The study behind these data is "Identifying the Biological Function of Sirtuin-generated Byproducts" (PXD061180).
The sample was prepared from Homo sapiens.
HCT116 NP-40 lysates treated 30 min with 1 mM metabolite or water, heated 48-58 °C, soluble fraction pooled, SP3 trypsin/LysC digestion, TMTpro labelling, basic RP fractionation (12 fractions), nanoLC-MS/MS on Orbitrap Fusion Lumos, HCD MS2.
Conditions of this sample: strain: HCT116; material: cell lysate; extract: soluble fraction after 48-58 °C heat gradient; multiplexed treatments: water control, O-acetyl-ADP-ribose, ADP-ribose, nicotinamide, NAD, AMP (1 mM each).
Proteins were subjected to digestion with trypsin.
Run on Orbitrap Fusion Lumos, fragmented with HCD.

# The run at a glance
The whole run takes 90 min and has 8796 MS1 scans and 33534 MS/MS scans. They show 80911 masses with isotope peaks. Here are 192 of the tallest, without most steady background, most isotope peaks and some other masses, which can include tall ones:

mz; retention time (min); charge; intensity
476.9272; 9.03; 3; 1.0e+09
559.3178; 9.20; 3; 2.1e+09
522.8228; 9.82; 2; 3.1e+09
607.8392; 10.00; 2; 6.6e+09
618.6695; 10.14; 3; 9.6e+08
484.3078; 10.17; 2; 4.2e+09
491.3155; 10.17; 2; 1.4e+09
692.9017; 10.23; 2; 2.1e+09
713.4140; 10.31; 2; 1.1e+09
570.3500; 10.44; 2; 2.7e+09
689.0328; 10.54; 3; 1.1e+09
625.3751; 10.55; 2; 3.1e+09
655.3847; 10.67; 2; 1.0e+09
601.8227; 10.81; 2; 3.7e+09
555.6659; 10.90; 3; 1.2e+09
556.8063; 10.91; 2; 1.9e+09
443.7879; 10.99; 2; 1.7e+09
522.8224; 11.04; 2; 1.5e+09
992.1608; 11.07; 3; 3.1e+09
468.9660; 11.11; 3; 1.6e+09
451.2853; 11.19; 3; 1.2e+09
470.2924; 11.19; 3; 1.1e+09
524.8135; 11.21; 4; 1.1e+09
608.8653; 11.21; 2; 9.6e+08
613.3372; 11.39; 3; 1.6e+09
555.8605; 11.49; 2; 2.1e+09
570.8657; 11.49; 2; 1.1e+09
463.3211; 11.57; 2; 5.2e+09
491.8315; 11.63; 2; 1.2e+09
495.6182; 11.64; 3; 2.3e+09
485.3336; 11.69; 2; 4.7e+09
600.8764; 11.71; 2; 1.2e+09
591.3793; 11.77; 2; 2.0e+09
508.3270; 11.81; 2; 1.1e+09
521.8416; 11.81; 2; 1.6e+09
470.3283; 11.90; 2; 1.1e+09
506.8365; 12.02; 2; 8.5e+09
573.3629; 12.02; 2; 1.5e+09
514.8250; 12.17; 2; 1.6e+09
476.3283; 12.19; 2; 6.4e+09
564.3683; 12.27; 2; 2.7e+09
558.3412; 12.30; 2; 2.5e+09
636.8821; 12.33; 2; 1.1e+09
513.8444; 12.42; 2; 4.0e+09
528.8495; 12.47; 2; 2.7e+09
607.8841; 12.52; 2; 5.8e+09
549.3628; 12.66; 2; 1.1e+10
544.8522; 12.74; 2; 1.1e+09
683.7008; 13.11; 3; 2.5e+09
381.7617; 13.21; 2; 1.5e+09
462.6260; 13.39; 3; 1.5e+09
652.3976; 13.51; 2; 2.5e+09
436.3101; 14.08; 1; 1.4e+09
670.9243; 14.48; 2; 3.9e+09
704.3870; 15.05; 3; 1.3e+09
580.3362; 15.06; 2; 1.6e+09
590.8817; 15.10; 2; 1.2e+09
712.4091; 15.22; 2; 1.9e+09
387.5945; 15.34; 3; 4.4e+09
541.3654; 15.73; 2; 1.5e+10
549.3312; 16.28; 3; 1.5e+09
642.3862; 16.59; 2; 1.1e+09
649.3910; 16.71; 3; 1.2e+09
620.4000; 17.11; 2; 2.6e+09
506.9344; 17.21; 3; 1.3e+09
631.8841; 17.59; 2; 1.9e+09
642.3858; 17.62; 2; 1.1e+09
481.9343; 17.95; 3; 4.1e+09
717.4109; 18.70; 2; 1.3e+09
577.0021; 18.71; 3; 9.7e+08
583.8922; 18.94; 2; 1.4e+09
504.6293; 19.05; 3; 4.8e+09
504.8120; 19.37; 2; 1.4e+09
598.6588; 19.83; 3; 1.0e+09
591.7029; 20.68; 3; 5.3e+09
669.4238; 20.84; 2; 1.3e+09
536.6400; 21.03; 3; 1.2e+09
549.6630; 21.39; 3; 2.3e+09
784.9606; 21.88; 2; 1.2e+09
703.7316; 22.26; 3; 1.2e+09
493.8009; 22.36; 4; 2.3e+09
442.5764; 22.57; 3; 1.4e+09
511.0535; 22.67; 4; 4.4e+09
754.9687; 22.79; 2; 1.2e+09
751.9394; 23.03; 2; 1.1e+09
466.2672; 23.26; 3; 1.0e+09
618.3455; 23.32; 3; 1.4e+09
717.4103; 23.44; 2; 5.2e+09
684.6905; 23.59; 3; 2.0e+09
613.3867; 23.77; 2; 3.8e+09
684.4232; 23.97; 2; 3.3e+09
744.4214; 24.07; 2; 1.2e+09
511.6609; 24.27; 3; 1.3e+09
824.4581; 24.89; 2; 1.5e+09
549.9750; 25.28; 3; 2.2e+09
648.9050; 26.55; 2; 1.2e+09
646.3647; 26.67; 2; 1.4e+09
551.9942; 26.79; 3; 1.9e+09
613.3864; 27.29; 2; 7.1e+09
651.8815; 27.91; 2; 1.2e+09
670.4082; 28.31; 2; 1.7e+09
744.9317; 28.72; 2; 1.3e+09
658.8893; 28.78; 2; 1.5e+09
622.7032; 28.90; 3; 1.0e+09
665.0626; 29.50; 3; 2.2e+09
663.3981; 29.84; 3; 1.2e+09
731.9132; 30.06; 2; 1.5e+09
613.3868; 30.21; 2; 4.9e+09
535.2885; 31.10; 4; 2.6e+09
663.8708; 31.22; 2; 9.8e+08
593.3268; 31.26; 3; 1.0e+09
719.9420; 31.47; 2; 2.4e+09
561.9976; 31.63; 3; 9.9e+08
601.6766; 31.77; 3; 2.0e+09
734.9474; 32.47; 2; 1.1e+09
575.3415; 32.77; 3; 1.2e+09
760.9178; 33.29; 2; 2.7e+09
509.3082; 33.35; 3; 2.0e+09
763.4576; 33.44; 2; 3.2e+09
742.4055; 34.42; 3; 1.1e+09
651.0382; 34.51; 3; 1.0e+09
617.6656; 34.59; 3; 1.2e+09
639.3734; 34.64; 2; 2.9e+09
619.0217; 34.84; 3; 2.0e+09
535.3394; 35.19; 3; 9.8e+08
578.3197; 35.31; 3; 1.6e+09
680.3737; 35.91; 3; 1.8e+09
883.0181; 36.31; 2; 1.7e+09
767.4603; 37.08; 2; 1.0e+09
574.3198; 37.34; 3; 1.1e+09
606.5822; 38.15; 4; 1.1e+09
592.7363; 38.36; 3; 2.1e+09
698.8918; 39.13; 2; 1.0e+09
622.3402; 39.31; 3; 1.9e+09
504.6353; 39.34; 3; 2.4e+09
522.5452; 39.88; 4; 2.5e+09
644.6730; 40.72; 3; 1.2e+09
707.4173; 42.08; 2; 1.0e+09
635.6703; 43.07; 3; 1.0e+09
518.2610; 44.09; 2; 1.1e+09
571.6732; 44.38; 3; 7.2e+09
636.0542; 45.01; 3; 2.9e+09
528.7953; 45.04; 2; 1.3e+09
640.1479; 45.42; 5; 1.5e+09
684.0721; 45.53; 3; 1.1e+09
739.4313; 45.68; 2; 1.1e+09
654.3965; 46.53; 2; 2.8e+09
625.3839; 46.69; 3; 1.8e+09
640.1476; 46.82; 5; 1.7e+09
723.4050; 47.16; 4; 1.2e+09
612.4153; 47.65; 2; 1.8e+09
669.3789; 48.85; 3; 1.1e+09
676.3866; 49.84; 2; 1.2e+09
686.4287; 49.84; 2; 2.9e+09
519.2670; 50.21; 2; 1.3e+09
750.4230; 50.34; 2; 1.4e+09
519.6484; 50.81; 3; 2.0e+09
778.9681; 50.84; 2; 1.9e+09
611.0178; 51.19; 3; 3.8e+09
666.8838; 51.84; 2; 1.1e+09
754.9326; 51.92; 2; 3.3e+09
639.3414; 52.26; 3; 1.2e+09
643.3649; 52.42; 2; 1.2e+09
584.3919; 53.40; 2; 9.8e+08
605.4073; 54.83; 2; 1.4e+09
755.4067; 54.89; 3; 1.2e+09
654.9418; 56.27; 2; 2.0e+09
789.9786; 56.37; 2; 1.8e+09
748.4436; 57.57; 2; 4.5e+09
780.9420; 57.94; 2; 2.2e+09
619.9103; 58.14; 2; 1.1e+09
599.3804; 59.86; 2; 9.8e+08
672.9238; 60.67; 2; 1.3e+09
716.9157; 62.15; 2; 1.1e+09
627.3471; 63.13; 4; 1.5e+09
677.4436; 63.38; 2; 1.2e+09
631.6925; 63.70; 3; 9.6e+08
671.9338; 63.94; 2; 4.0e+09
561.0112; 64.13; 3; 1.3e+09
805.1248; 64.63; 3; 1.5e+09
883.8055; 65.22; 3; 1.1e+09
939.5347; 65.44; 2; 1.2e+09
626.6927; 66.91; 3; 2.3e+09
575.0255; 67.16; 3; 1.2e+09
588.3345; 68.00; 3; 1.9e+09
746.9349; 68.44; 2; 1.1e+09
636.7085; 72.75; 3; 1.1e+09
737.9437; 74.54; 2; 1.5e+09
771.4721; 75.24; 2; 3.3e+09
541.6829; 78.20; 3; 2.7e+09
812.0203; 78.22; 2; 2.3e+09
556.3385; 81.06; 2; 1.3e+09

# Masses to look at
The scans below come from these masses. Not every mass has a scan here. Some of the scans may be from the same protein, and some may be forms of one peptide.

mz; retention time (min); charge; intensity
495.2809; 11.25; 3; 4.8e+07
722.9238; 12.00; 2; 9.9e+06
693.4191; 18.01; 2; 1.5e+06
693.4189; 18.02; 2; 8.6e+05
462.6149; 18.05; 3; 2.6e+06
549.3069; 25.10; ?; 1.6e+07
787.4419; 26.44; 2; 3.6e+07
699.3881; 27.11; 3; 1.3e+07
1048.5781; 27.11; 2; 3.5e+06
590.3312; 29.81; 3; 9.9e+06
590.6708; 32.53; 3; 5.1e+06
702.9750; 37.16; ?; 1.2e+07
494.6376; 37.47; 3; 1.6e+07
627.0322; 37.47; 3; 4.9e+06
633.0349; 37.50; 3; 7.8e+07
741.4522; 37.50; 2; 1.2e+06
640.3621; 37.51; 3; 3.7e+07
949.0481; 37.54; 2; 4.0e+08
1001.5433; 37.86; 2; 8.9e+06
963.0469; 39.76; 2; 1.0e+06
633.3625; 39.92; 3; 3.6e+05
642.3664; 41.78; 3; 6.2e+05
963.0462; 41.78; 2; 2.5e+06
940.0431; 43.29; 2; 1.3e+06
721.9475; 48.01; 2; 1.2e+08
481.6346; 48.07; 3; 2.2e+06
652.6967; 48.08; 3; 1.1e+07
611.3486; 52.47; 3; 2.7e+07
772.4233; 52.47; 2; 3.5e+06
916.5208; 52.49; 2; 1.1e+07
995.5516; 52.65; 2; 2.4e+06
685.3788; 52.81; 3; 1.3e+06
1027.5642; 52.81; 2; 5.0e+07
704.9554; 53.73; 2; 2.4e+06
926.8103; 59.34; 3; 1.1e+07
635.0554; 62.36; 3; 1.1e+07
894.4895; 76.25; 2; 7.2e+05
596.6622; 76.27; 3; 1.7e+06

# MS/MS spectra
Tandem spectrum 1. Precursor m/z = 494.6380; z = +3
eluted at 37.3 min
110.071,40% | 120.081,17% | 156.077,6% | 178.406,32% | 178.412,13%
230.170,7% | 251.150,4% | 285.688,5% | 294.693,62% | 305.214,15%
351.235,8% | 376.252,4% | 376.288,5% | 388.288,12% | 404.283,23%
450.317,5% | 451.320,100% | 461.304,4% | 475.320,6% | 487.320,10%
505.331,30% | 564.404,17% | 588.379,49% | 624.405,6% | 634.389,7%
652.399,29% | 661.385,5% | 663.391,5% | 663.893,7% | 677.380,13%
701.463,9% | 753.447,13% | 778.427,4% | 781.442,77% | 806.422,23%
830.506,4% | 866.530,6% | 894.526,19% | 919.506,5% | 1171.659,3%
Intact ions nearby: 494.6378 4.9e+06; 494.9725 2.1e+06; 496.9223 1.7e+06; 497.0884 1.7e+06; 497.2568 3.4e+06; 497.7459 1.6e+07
Leading candidate: (tmtpro)-VTFEIHK(tmtpro), very strong
Identified fragments: y1 451.320, y2 588.379, y2 2+ 294.693, y3 701.463, y3 2+ 351.235, y4 830.506, b1 404.283, b2 505.331, b3 652.399, b4 781.442, b5 894.526, b2-H2O 487.320, b3-H2O 634.389, a1 376.288, a3 624.405, a4 753.447, a5 866.530, int. IH 251.150, immonium H 110.071, immonium F 120.081, tag ion 305.214

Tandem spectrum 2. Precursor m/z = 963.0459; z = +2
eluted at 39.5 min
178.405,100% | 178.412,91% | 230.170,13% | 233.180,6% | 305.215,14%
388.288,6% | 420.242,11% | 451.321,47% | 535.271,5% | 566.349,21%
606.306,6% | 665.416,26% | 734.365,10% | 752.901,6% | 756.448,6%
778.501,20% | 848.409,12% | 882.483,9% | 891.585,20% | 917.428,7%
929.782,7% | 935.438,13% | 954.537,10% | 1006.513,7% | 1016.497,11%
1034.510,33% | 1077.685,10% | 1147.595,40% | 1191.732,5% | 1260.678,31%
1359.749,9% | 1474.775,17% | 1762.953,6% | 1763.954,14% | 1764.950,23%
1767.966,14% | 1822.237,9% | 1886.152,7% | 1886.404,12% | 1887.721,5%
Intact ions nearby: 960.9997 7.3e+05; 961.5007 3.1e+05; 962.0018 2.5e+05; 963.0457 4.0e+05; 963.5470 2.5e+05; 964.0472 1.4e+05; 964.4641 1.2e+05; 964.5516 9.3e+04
Leading candidate: (tmtpro)-DS(fo)AQNSVIIVDK(tmtpro), strong
Identified fragments: y1 451.321, y2 566.349, y3 665.416, y4 778.501, y5 891.585, y7 1077.685, y8 1191.732, b1 420.242, b2 535.271, b3 606.306, b4 734.365, b5 848.409, b6 935.438, b7 1034.510, b8 1147.595, b9 1260.678, b10 1359.749, b11 1474.775, b6-H2O 917.428, b7-H2O 1016.497, a7 1006.513, p-NH3 2+ 954.537, tag ion 305.215

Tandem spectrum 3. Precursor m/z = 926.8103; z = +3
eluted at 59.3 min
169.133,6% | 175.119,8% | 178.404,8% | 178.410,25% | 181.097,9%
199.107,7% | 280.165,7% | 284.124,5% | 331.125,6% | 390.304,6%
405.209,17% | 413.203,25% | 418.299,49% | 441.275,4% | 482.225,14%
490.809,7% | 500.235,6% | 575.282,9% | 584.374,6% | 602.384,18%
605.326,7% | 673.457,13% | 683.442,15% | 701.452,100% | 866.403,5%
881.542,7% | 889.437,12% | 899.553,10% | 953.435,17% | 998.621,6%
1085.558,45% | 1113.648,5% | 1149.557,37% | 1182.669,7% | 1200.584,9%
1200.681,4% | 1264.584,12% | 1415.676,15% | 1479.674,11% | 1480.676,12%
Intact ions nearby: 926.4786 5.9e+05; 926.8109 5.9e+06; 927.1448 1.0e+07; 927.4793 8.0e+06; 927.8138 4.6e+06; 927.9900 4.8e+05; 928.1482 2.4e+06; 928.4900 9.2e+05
Leading candidate: (tmtpro)-LPSVPTVDSVSQDPVSNM(ox)SITER, very strong
Identified fragments: y1 175.119, y3 405.209, y5 605.326, y7 866.403, y8 953.435, y10 1149.557, y10 2+ 575.282, y11 1264.584, y13 1479.674, b1 418.299, b3 602.384, b4 701.452, b6 899.553, b7 998.621, b8 1113.648, b9 1200.681, y8-CH4SO 889.437, y10-CH4SO 1085.558, y11-CH4SO 1200.584, y13-CH4SO 1415.676, b3-H2O 584.374, b4-H2O 683.442, b6-H2O 881.542, b9-H2O 1182.669, a1 390.304, a4 673.457, int. PT-H2O 181.097, int. PT 199.107, int. SQD 331.125, int. PTVD 413.203, int. PTVDS 500.235, y13 isotope 1480.676

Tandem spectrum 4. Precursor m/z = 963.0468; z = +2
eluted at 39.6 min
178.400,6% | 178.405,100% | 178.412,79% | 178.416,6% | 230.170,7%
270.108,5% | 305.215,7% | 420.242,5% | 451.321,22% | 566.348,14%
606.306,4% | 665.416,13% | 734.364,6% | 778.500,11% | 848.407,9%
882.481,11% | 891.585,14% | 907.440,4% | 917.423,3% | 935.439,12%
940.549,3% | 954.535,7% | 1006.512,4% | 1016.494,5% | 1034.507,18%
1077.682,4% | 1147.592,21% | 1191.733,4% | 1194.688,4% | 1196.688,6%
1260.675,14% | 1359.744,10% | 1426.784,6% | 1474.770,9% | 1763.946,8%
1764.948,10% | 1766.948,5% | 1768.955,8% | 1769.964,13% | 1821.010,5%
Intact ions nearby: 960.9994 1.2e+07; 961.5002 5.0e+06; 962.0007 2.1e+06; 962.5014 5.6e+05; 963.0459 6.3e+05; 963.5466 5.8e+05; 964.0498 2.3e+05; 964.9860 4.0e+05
Same precursor as scan 2 and at about the same time. Recurring here: that scan's b11, y1, y2, y3, y4, y5, y7 and y8.
Leading candidate: (tmtpro)-DS(fo)AQNSVIIVDK(tmtpro), strong
Identified fragments: y1 451.321, y2 566.348, y3 665.416, y4 778.500, y5 891.585, y7 1077.682, y8 1191.733, b1 420.242, b3 606.306, b4 734.364, b5 848.407, b6 935.439, b7 1034.507, b8 1147.592, b9 1260.675, b10 1359.744, b11 1474.770, b6-H2O 917.423, b7-H2O 1016.494, a6 907.440, a7 1006.512, p-NH3 2+ 954.535, tag ion 305.215

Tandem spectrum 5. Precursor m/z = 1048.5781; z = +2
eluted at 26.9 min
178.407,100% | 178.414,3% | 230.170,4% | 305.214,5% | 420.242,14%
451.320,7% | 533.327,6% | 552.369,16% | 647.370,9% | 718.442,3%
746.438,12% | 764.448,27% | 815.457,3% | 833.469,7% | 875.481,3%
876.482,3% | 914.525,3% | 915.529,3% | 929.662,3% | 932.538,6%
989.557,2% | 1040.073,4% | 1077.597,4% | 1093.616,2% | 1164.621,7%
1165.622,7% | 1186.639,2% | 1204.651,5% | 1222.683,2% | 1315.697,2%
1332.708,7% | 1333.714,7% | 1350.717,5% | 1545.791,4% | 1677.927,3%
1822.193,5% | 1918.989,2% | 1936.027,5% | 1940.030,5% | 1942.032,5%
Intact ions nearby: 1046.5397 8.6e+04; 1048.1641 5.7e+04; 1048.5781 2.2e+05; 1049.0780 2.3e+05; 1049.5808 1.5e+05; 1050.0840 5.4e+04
Leading candidate: (tmtpro)-DINVSVGSQQPDTK(tmtpro), very strong
Identified fragments: y1 451.320, y2 552.369, y4 764.448, y8 1164.621, y10 1350.717, b1 420.242, b2 533.327, b3 647.370, b4 746.438, b5 833.469, b6 932.538, b7 989.557, b9 1204.651, b10 1332.708, y5-NH3 875.481, b5-H2O 815.457, b6-H2O 914.525, b9-H2O 1186.639, a4 718.442, p-NH3 2+ 1040.073, tag ion 305.214, y5-NH3 isotope 876.482, y8 isotope 1165.622, b10 isotope 1333.714

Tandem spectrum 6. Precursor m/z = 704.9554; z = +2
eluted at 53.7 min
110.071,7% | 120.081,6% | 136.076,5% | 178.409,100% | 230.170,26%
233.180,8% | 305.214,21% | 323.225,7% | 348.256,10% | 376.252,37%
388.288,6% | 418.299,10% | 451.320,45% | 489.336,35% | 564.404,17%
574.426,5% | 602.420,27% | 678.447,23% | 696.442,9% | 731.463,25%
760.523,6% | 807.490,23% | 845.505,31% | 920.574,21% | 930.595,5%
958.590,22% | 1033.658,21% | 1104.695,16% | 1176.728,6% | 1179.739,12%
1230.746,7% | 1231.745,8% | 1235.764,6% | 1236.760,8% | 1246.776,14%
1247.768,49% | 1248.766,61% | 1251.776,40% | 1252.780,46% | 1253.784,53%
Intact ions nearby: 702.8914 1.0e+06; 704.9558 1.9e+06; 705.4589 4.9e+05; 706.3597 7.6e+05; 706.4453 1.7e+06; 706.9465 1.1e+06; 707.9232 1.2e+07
Leading candidate: (tmtpro)-ALLENLK(tmtpro), strong or (tmtpro)-ALLENIK(tmtpro), very weak or (tmtpro)-AIIENLK(tmtpro), very weak
Identified fragments for the first candidate: y1 451.320, y2 564.404, y3 678.447, y4 807.490, y5 920.574, y6 1033.658, b1 376.252, b2 489.336, b3 602.420, b4 731.463, b5 845.505, b6 958.590, a1 348.256, a3 574.426, a6 930.595, p-NH3 2+ 696.442, tag ion 305.214

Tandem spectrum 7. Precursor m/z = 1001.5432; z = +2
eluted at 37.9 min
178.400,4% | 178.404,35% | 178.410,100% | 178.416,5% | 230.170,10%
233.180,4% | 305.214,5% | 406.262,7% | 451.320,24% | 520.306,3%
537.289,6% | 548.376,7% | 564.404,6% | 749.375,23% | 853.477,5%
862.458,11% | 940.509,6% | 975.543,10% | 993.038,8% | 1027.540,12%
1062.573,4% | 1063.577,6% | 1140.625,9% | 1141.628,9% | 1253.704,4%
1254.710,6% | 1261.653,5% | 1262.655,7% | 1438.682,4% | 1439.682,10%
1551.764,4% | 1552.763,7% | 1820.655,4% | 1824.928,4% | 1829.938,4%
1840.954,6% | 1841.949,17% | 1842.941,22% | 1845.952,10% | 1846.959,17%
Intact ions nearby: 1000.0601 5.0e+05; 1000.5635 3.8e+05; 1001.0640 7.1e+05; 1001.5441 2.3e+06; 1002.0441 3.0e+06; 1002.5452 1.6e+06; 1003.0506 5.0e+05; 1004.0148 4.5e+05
Leading candidate: (tmtpro)-TNNDILSSC(cam)EIK(tmtpro), very strong
Identified fragments: y1 451.320, y2 564.404, y4 853.477, y5 940.509, y6 1027.540, y7 1140.625, y8 1253.704, b1 406.262, b2 520.306, b4 749.375, b5 862.458, b6 975.543, b7 1062.573, b10 1438.682, b11 1551.764, tag ion 305.214, y7 isotope 1141.628, y8 isotope 1254.710, b11 isotope 1552.763

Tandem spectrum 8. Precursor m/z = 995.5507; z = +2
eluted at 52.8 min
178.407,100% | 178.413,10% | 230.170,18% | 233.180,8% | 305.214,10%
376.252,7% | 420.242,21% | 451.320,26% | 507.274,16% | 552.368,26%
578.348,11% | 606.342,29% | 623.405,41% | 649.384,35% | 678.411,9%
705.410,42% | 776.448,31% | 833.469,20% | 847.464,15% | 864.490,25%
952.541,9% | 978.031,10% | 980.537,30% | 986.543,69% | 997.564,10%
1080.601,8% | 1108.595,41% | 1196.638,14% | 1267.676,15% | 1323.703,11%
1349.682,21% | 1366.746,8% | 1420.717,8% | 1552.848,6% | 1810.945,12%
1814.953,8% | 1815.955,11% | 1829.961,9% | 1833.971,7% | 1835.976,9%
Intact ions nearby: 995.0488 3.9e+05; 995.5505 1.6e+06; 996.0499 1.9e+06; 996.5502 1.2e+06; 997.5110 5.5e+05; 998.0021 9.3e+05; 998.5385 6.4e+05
Leading candidate: no reliable match

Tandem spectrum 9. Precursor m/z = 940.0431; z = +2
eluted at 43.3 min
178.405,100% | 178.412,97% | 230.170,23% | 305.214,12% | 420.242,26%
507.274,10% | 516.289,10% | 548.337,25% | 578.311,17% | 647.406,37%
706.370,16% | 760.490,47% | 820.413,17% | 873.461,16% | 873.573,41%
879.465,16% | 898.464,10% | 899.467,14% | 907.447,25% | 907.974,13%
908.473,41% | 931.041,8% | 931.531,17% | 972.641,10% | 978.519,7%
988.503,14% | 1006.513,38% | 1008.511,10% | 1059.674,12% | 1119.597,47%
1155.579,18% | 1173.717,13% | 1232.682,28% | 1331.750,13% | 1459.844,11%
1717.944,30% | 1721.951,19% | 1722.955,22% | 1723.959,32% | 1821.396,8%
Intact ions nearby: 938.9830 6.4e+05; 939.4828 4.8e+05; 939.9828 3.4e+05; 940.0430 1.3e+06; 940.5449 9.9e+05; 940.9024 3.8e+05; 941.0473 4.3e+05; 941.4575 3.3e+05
Leading candidate: (tmtpro)-DSAQNSVIIVD(-h2o)K(tmtpro), strong
Identified fragments: y2 548.337, y3 647.406, y4 760.490, y5 873.573, y6 972.641, y7 1059.674, y8 1173.717, y11 1459.844, b1 420.242, b2 507.274, b3 578.311, b4 706.370, b5 820.413, b6 907.447, b7 1006.513, b8 1119.597, b9 1232.682, b10 1331.750, b7-H2O 988.503, a7 978.519, p-H2O 2+ 931.041, p-NH3 2+ 931.531, tag ion 305.214

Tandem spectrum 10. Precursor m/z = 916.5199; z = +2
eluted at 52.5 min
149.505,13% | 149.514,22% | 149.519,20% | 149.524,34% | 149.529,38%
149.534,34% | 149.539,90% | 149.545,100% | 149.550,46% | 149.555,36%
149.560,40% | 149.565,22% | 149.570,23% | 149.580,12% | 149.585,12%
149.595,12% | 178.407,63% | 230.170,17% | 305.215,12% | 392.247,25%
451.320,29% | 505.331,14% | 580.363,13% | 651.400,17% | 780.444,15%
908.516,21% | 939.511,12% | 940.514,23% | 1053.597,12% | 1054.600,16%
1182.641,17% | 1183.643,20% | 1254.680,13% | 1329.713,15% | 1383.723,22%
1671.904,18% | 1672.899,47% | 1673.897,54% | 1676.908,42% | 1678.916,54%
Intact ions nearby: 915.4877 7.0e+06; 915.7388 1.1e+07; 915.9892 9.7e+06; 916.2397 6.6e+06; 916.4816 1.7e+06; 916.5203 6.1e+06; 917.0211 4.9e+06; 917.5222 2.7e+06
Leading candidate: (tmtpro)-SLGFTEIEAEK(tmtpro), strong
Identified fragments: y1 451.320, y2 580.363, y3 651.400, y4 780.444, b1 392.247, b2 505.331, b6 939.511, tag ion 305.215

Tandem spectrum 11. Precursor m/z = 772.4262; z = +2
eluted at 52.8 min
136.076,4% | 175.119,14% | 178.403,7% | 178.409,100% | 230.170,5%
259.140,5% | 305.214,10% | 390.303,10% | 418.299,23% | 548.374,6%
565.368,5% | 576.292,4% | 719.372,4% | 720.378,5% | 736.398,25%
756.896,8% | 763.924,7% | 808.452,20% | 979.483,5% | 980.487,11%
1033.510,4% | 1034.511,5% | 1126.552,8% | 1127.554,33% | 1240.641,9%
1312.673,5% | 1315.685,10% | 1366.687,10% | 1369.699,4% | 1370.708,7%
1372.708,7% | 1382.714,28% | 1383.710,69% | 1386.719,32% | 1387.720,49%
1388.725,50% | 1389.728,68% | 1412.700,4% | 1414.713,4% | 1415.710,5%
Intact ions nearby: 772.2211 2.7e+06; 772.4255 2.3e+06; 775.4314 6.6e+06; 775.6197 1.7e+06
Leading candidate: (tmtpro)-LFGGEPLSYTR, moderate
Identified fragments: y1 175.119, y6 736.398, y9 979.483, y10 1126.552, b1 418.299, b2 565.368, b5 808.452, y2-NH3 259.140, y6-NH3 719.372, a1 390.303, immonium Y 136.076, tag ion 305.214

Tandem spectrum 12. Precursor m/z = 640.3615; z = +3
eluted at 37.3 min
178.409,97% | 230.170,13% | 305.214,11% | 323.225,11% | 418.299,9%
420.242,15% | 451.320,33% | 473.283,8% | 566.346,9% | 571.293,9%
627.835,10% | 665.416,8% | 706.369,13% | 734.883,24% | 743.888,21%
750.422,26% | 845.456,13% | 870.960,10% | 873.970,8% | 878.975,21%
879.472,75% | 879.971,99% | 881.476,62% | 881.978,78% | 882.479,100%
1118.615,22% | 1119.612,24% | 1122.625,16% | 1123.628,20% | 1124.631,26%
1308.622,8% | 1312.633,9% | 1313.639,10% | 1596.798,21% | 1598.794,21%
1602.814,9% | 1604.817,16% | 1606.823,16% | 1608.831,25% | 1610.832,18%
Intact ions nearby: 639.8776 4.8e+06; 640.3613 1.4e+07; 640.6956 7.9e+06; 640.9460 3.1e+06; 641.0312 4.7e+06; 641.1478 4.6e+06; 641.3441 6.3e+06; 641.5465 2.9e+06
Leading candidate: none found

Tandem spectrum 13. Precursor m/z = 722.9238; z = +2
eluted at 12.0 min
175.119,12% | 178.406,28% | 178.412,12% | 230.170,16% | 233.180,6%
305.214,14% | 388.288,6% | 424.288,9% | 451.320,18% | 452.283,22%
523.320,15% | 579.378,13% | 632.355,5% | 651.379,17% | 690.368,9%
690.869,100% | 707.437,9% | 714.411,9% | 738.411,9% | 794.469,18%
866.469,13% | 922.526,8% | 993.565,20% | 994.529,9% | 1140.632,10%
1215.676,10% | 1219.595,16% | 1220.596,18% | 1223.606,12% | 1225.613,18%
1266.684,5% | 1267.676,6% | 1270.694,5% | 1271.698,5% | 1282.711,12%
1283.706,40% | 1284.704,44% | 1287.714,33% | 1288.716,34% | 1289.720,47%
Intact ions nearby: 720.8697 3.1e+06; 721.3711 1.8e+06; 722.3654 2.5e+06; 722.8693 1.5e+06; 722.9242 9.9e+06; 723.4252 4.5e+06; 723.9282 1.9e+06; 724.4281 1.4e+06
Leading candidate: (tmtpro)-FAQSQQK(tmtpro), very strong
Identified fragments: y1 451.320, y2 579.378, y3 707.437, y4 794.469, y5 922.526, y6 993.565, b1 452.283, b2 523.320, b3 651.379, b4 738.411, b5 866.469, b6 994.529, a1 424.288, p-NH3 2+ 714.411, tag ion 305.214

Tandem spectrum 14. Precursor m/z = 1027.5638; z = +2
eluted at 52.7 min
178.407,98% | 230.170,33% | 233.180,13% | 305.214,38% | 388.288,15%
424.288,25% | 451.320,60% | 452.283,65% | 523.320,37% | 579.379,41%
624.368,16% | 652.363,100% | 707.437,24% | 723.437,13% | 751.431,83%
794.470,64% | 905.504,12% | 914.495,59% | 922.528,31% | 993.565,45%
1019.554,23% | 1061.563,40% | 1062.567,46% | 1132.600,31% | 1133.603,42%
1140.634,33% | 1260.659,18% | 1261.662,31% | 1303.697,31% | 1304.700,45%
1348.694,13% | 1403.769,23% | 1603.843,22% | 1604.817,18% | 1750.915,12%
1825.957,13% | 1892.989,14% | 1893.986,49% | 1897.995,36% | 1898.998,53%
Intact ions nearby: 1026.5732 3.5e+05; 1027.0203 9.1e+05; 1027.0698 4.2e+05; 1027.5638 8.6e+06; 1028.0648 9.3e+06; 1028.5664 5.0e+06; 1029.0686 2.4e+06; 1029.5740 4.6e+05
Compared with scan 13, this peptide measures about 609.28 Da heavier. Shared peaks include scan 13's b1, b2, y1, y2, y3, y4, y5 and y6. Moved by the same mass: scan 13's b3 to 1260.659 (b8 here).
Leading candidate: (tmtpro)-FAEVYFAQSQQK(tmtpro), very strong
Identified fragments: y1 451.320, y2 579.379, y3 707.437, y4 794.470, y5 922.528, y6 993.565, y7 1140.634, y8 1303.697, b1 452.283, b2 523.320, b3 652.363, b4 751.431, b5 914.495, b6 1061.563, b7 1132.600, b8 1260.659, y5-NH3 905.504, a1 424.288, a3 624.368, a4 723.437, tag ion 305.214, b6 isotope 1062.567, b7 isotope 1133.603, y8 isotope 1304.700

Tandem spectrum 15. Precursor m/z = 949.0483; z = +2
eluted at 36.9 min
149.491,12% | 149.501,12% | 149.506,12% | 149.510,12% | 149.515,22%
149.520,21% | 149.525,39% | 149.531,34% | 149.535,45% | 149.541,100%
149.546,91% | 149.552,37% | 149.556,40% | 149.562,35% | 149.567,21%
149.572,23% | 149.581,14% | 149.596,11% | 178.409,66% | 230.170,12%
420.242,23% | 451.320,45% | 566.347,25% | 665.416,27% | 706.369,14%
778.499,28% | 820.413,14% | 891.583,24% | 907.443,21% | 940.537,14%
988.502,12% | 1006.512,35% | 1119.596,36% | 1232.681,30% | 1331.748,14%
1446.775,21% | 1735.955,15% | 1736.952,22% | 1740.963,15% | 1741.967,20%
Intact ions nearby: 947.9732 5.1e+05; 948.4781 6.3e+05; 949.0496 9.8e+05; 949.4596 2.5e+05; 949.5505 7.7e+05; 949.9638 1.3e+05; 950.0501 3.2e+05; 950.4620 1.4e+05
Compared with scan 9, this peptide measures about 18.01 Da heavier. The peaks in common include scan 9's b1, b4, b5, b6, b7, b8, b9 and b10. Moved by the same mass: scan 9's y2 to 566.347, y3 to 665.416, y4 to 778.499, y5 to 891.583.
Leading candidate: (tmtpro)-DSAQNSVIIVDK(tmtpro), very strong
Identified fragments: y1 451.320, y2 566.347, y3 665.416, y4 778.499, y5 891.583, b1 420.242, b4 706.369, b5 820.413, b6 907.443, b7 1006.512, b8 1119.596, b9 1232.681, b10 1331.748, b11 1446.775, b7-H2O 988.502, p-NH3 2+ 940.537

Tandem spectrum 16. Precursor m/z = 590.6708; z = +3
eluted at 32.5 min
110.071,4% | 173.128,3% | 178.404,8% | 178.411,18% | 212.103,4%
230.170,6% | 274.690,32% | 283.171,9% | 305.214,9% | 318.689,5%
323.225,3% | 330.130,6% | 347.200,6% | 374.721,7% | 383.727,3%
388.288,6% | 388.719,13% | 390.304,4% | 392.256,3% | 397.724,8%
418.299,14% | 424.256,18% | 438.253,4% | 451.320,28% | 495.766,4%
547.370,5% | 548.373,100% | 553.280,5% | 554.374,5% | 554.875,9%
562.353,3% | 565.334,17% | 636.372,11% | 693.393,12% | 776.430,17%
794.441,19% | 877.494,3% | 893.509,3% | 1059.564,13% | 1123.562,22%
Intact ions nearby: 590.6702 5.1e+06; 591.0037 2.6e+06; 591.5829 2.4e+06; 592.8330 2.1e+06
Leading candidate: (tmtpro)-IM(ox)AGTVDDVPK(tmtpro), very strong
Identified fragments: y1 451.320, y2 548.373, y2 2+ 274.690, y5 877.494, b1 418.299, b2 565.334, b3 636.372, b4 693.393, b5 794.441, b6 893.509, b8 1123.562, b5-H2O 776.430, b8-CH4SO 1059.564, a1 390.304, int. VDD 330.130, tag ion 305.214

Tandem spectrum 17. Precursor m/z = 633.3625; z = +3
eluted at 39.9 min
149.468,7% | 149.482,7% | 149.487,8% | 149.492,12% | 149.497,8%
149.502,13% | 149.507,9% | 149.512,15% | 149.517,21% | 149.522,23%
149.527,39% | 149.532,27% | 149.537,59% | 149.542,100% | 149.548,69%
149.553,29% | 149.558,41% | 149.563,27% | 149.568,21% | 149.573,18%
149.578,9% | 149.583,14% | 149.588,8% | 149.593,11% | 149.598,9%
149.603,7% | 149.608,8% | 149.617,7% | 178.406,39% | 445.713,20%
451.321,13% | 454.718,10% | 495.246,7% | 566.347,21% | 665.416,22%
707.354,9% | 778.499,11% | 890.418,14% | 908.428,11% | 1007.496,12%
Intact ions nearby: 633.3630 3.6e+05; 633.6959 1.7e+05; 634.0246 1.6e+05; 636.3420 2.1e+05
Relative to scan 15, the neutral mass is about 0.98 Da heavier. Shared peaks include scan 15's y1, y2, y3 and y4. Moved by the same mass: that scan's b4 to 707.354, b6 to 908.428, b7 to 1007.496.
Leading candidate: (tmtpro)-DSAQ(deam)NSVIIVDK(tmtpro), moderate or (tmtpro)-DSAQN(deam)SVIIVDK(tmtpro), very weak
Identified fragments for the first candidate: y1 451.321, y2 566.347, y3 665.416, y4 778.499, b4 707.354, b6 908.428, b7 1007.496, b6-H2O 890.418

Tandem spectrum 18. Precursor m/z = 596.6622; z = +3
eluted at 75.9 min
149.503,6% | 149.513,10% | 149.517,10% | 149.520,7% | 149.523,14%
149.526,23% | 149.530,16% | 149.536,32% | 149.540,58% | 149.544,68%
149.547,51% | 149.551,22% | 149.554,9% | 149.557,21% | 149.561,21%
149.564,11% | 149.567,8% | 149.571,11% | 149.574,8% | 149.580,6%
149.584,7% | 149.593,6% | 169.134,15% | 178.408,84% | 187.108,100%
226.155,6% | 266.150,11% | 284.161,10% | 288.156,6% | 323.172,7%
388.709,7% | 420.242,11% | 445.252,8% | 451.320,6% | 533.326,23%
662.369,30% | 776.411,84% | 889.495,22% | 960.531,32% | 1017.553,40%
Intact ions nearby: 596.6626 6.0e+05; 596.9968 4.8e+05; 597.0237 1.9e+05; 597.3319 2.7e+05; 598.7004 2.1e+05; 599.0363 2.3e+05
Leading candidate: (tmtpro)-DLENLAGPVSLSTPA, very strong
Identified fragments: y2 187.108, y3 288.156, b1 420.242, b2 533.326, b3 662.369, b4 776.411, b5 889.495, b6 960.531, b7 1017.553, int. PVS-H2O 266.150, int. PVS 284.161

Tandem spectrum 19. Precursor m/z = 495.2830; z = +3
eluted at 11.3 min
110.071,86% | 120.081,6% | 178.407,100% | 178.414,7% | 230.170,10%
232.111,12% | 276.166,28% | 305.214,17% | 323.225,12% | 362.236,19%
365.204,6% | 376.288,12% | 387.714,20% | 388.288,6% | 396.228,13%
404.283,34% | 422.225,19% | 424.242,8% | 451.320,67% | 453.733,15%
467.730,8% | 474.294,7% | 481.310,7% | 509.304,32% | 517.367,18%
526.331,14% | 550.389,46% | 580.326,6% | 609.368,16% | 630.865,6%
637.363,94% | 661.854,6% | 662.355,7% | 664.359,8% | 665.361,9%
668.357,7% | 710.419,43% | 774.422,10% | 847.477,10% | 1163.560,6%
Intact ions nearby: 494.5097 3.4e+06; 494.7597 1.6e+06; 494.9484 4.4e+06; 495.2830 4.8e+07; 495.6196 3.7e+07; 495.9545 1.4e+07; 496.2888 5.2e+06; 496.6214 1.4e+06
Leading candidate: (tmtpro)-GFQHC(cam)VK(tmtpro), very strong
Identified fragments: y1 451.320, y2 550.389, y3 710.419, y4 847.477, y4 2+ 424.242, b1 362.236, b2 509.304, b3 637.363, b4 774.422, b4 2+ 387.714, b5 2+ 467.730, a2 481.310, a3 609.368, immonium H 110.071, immonium F 120.081, tag ion 305.214

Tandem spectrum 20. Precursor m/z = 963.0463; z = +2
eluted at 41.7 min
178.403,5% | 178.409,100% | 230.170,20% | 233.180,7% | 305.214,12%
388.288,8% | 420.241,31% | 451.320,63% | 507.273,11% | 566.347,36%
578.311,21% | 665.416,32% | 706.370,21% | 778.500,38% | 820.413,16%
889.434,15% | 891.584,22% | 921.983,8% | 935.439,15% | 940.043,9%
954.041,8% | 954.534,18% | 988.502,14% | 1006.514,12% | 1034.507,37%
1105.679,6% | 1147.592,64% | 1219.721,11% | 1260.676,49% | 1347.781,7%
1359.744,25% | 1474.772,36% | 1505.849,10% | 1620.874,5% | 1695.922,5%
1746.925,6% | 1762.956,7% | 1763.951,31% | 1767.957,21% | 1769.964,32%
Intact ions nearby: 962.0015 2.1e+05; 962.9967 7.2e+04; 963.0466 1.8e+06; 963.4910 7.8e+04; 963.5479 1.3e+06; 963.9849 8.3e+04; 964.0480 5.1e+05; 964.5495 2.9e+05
Same precursor as scan 2, but 2 min later. A modification may sit on another residue here, which would move the fragments between the two sites. Shared peaks include that scan's b9, b10, b11, y1, y2, y3, y4 and y5.
Leading candidate: (tmtpro)-DSAQNS(fo)VIIVDK(tmtpro), strong
Identified fragments: y1 451.320, y2 566.347, y3 665.416, y4 778.500, y5 891.584, y7 1105.679, y8 1219.721, y9 1347.781, y11 1505.849, b1 420.241, b2 507.273, b3 578.311, b4 706.370, b5 820.413, b6 935.439, b7 1034.507, b8 1147.592, b9 1260.676, b10 1359.744, b11 1474.772, a7 1006.514, p-H2O 2+ 954.041, p-NH3 2+ 954.534, tag ion 305.214

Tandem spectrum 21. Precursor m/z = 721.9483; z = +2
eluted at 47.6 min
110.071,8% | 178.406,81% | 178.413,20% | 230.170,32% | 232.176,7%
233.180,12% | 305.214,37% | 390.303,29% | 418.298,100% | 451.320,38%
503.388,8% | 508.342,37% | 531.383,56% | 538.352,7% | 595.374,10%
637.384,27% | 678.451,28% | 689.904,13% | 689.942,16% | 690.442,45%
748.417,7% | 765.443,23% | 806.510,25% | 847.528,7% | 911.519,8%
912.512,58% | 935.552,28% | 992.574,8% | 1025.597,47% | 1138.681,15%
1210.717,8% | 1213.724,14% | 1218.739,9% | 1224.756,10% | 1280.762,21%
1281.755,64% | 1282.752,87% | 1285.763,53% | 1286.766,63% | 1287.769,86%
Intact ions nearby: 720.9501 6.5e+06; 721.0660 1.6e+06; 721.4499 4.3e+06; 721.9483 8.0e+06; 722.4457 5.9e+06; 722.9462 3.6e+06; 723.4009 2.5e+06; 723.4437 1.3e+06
Leading candidate: (tmtpro)-LIFQEGK(tmtpro), very strong
Identified fragments: y1 451.320, y2 508.342, y3 637.384, y4 765.443, y5 912.512, y6 1025.597, b1 418.298, b2 531.383, b3 678.451, b4 806.510, b5 935.552, b6 992.574, y4-NH3 748.417, a1 390.303, a2 503.388, tag ion 305.214

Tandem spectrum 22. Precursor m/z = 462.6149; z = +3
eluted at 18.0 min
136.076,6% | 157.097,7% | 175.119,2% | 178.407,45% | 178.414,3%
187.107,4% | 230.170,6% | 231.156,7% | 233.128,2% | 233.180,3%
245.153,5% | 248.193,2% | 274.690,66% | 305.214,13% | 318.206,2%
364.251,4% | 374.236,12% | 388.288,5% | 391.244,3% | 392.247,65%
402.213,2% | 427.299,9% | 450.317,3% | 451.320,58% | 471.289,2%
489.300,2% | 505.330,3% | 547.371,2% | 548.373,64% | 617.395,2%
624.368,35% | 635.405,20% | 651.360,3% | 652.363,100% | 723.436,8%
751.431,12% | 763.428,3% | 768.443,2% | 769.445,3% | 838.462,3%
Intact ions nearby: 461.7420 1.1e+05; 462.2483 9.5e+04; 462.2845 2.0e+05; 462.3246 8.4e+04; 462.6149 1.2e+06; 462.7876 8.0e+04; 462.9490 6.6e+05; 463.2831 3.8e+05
Leading candidate: (tmtpro)-SPYVSPK(tmtpro), very strong
Identified fragments: y1 451.320, y2 548.373, y2 2+ 274.690, y3 635.405, y3 2+ 318.206, b1 392.247, b2 489.300, b3 652.363, b4 751.431, b5 838.462, y3-H2O 617.395, b2-H2O 471.289, a1 364.251, a3 624.368, a4 723.436, int. VS 187.107, immonium Y 136.076, tag ion 305.214

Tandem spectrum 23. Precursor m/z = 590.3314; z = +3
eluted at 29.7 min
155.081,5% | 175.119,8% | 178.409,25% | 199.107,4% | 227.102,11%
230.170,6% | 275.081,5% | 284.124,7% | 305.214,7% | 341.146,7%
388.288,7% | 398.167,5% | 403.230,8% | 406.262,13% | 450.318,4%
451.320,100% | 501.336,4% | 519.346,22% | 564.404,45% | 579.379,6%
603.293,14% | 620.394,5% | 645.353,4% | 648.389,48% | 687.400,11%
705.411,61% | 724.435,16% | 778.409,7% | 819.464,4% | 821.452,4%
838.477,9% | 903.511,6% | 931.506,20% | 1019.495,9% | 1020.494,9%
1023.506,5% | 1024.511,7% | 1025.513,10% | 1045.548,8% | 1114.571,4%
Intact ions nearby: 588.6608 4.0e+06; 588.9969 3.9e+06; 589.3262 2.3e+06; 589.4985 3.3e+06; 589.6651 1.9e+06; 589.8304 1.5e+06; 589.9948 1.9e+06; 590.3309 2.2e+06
Leading candidate: (tmtpro)-TLEGPENC(cam)LK(tmtpro), very strong
Identified fragments: y1 451.320, y2 564.404, y3 724.435, y4 838.477, b1 406.262, b2 519.346, b3 648.389, b4 705.411, b6 931.506, b7 1045.548, y4-NH3 821.452, b2-H2O 501.336, b4-H2O 687.400, a3 620.394, a6 903.511, int. GP 155.081, int. PE-CO 199.107, int. PE 227.102, int. NC(cam) 275.081, int. EGP 284.124, int. PEN 341.146, int. GPEN 398.167, tag ion 305.214

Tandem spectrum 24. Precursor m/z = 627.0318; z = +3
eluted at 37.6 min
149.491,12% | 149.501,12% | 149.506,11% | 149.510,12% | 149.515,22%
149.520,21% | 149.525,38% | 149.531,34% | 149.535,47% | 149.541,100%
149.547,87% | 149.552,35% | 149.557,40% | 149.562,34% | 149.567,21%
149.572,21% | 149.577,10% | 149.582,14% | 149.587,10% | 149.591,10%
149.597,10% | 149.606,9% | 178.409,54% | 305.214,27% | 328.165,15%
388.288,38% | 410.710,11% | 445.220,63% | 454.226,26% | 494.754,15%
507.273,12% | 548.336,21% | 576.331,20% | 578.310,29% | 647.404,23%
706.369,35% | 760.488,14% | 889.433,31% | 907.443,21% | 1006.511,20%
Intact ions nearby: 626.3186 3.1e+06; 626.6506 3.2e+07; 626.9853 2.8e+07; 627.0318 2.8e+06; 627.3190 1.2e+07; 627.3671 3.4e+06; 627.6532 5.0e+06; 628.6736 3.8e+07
The same neutral mass as scan 9, in a different charge state, but 6 min earlier. The peaks in common include scan 9's b2, b3, b4, b6, b7, y2, y3 and y4.
Leading candidate: (tmtpro)-DSAQNSVIIVD(-h2o)K(tmtpro), strong
Identified fragments: y2 548.336, y3 647.404, y4 760.488, b2 507.273, b3 578.310, b4 706.369, b6 907.443, b7 1006.511, b6-H2O 889.433, tag ion 305.214

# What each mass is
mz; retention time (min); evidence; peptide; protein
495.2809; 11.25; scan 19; (tmtpro)-GFQHC(cam)VK(tmtpro); LRBA (or a close relative)
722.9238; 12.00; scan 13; (tmtpro)-FAQSQQK(tmtpro); MLEC
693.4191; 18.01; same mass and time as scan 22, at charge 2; (tmtpro)-SPYVSPK(tmtpro); TFRC
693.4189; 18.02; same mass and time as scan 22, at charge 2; (tmtpro)-SPYVSPK(tmtpro); TFRC
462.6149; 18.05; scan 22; (tmtpro)-SPYVSPK(tmtpro); TFRC
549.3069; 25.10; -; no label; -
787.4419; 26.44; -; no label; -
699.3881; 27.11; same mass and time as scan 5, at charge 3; (tmtpro)-DINVSVGSQQPDTK(tmtpro); LRBA
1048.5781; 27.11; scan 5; (tmtpro)-DINVSVGSQQPDTK(tmtpro); LRBA
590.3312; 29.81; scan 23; (tmtpro)-TLEGPENC(cam)LK(tmtpro); LRBA
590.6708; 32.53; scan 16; (tmtpro)-IM(ox)AGTVDDVPK(tmtpro); MLEC
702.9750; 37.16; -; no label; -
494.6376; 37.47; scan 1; (tmtpro)-VTFEIHK(tmtpro); LRBA
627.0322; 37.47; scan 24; (tmtpro)-DSAQNSVIIVD(-h2o)K(tmtpro); TFRC
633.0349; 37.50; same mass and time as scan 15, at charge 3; (tmtpro)-DSAQNSVIIVDK(tmtpro); TFRC
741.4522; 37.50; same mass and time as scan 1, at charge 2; (tmtpro)-VTFEIHK(tmtpro); LRBA
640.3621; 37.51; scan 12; no label; -
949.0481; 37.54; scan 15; (tmtpro)-DSAQNSVIIVDK(tmtpro); TFRC
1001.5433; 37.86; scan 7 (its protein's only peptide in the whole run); (tmtpro)-TNNDILSSC(cam)EIK(tmtpro); STXBP4 (rests on one peptide)
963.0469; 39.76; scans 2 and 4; (tmtpro)-DS(fo)AQNSVIIVDK(tmtpro); TFRC
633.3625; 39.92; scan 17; (tmtpro)-DSAQ(deam)NSVIIVDK(tmtpro) (site uncertain); TFRC
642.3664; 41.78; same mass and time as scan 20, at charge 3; (tmtpro)-DSAQNS(fo)VIIVDK(tmtpro); TFRC
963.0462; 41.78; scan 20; (tmtpro)-DSAQNS(fo)VIIVDK(tmtpro); TFRC
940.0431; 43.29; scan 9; (tmtpro)-DSAQNSVIIVD(-h2o)K(tmtpro); TFRC
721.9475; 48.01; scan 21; (tmtpro)-LIFQEGK(tmtpro); LRBA
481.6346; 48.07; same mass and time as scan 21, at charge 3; (tmtpro)-LIFQEGK(tmtpro); LRBA
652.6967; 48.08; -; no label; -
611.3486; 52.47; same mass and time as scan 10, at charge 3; (tmtpro)-SLGFTEIEAEK(tmtpro); LRBA
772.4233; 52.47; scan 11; (tmtpro)-LFGGEPLSYTR (uncertain); TFRC, if the peptide is right
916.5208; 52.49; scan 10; (tmtpro)-SLGFTEIEAEK(tmtpro); LRBA
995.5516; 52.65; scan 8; no label; -
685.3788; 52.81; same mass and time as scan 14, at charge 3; (tmtpro)-FAEVYFAQSQQK(tmtpro); MLEC
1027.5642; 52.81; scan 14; (tmtpro)-FAEVYFAQSQQK(tmtpro); MLEC
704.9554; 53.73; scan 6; (tmtpro)-ALLENLK(tmtpro); TFRC (or a close relative)
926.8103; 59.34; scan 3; (tmtpro)-LPSVPTVDSVSQDPVSNM(ox)SITER; LRBA
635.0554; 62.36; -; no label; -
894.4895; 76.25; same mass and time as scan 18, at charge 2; (tmtpro)-DLENLAGPVSLSTPA; LRBA
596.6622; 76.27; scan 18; (tmtpro)-DLENLAGPVSLSTPA; LRBA

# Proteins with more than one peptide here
- Scans 1, 3, 5, 10, 18, 19, 21 and 23: 8 peptides of Lipopolysaccharide-responsive and beige-like anchor protein (LRBA, P50851). These scans cover residues 285-291, 923-929, 964-977, 1154-1160, 1422-1432, 1777-1799, 2070-2084 and 2733-2742 of its 2863 residues. 1 of the peptides could also come from a close relative.
- Scans 2, 4, 6, 9, 15, 17, 20, 22 and 24: 3 peptides of Transferrin receptor protein 1 (TFRC, P02786). These scans cover residues 194-205, 687-693 and 711-717 of its 760 residues. 1 of the peptides could also come from a close relative. Scan 11 may belong here too.
- Scans 13, 14 and 16: 3 peptides of Malectin (MLEC, Q14165). These scans cover residues 127-138 and 210-220 of its 292 residues.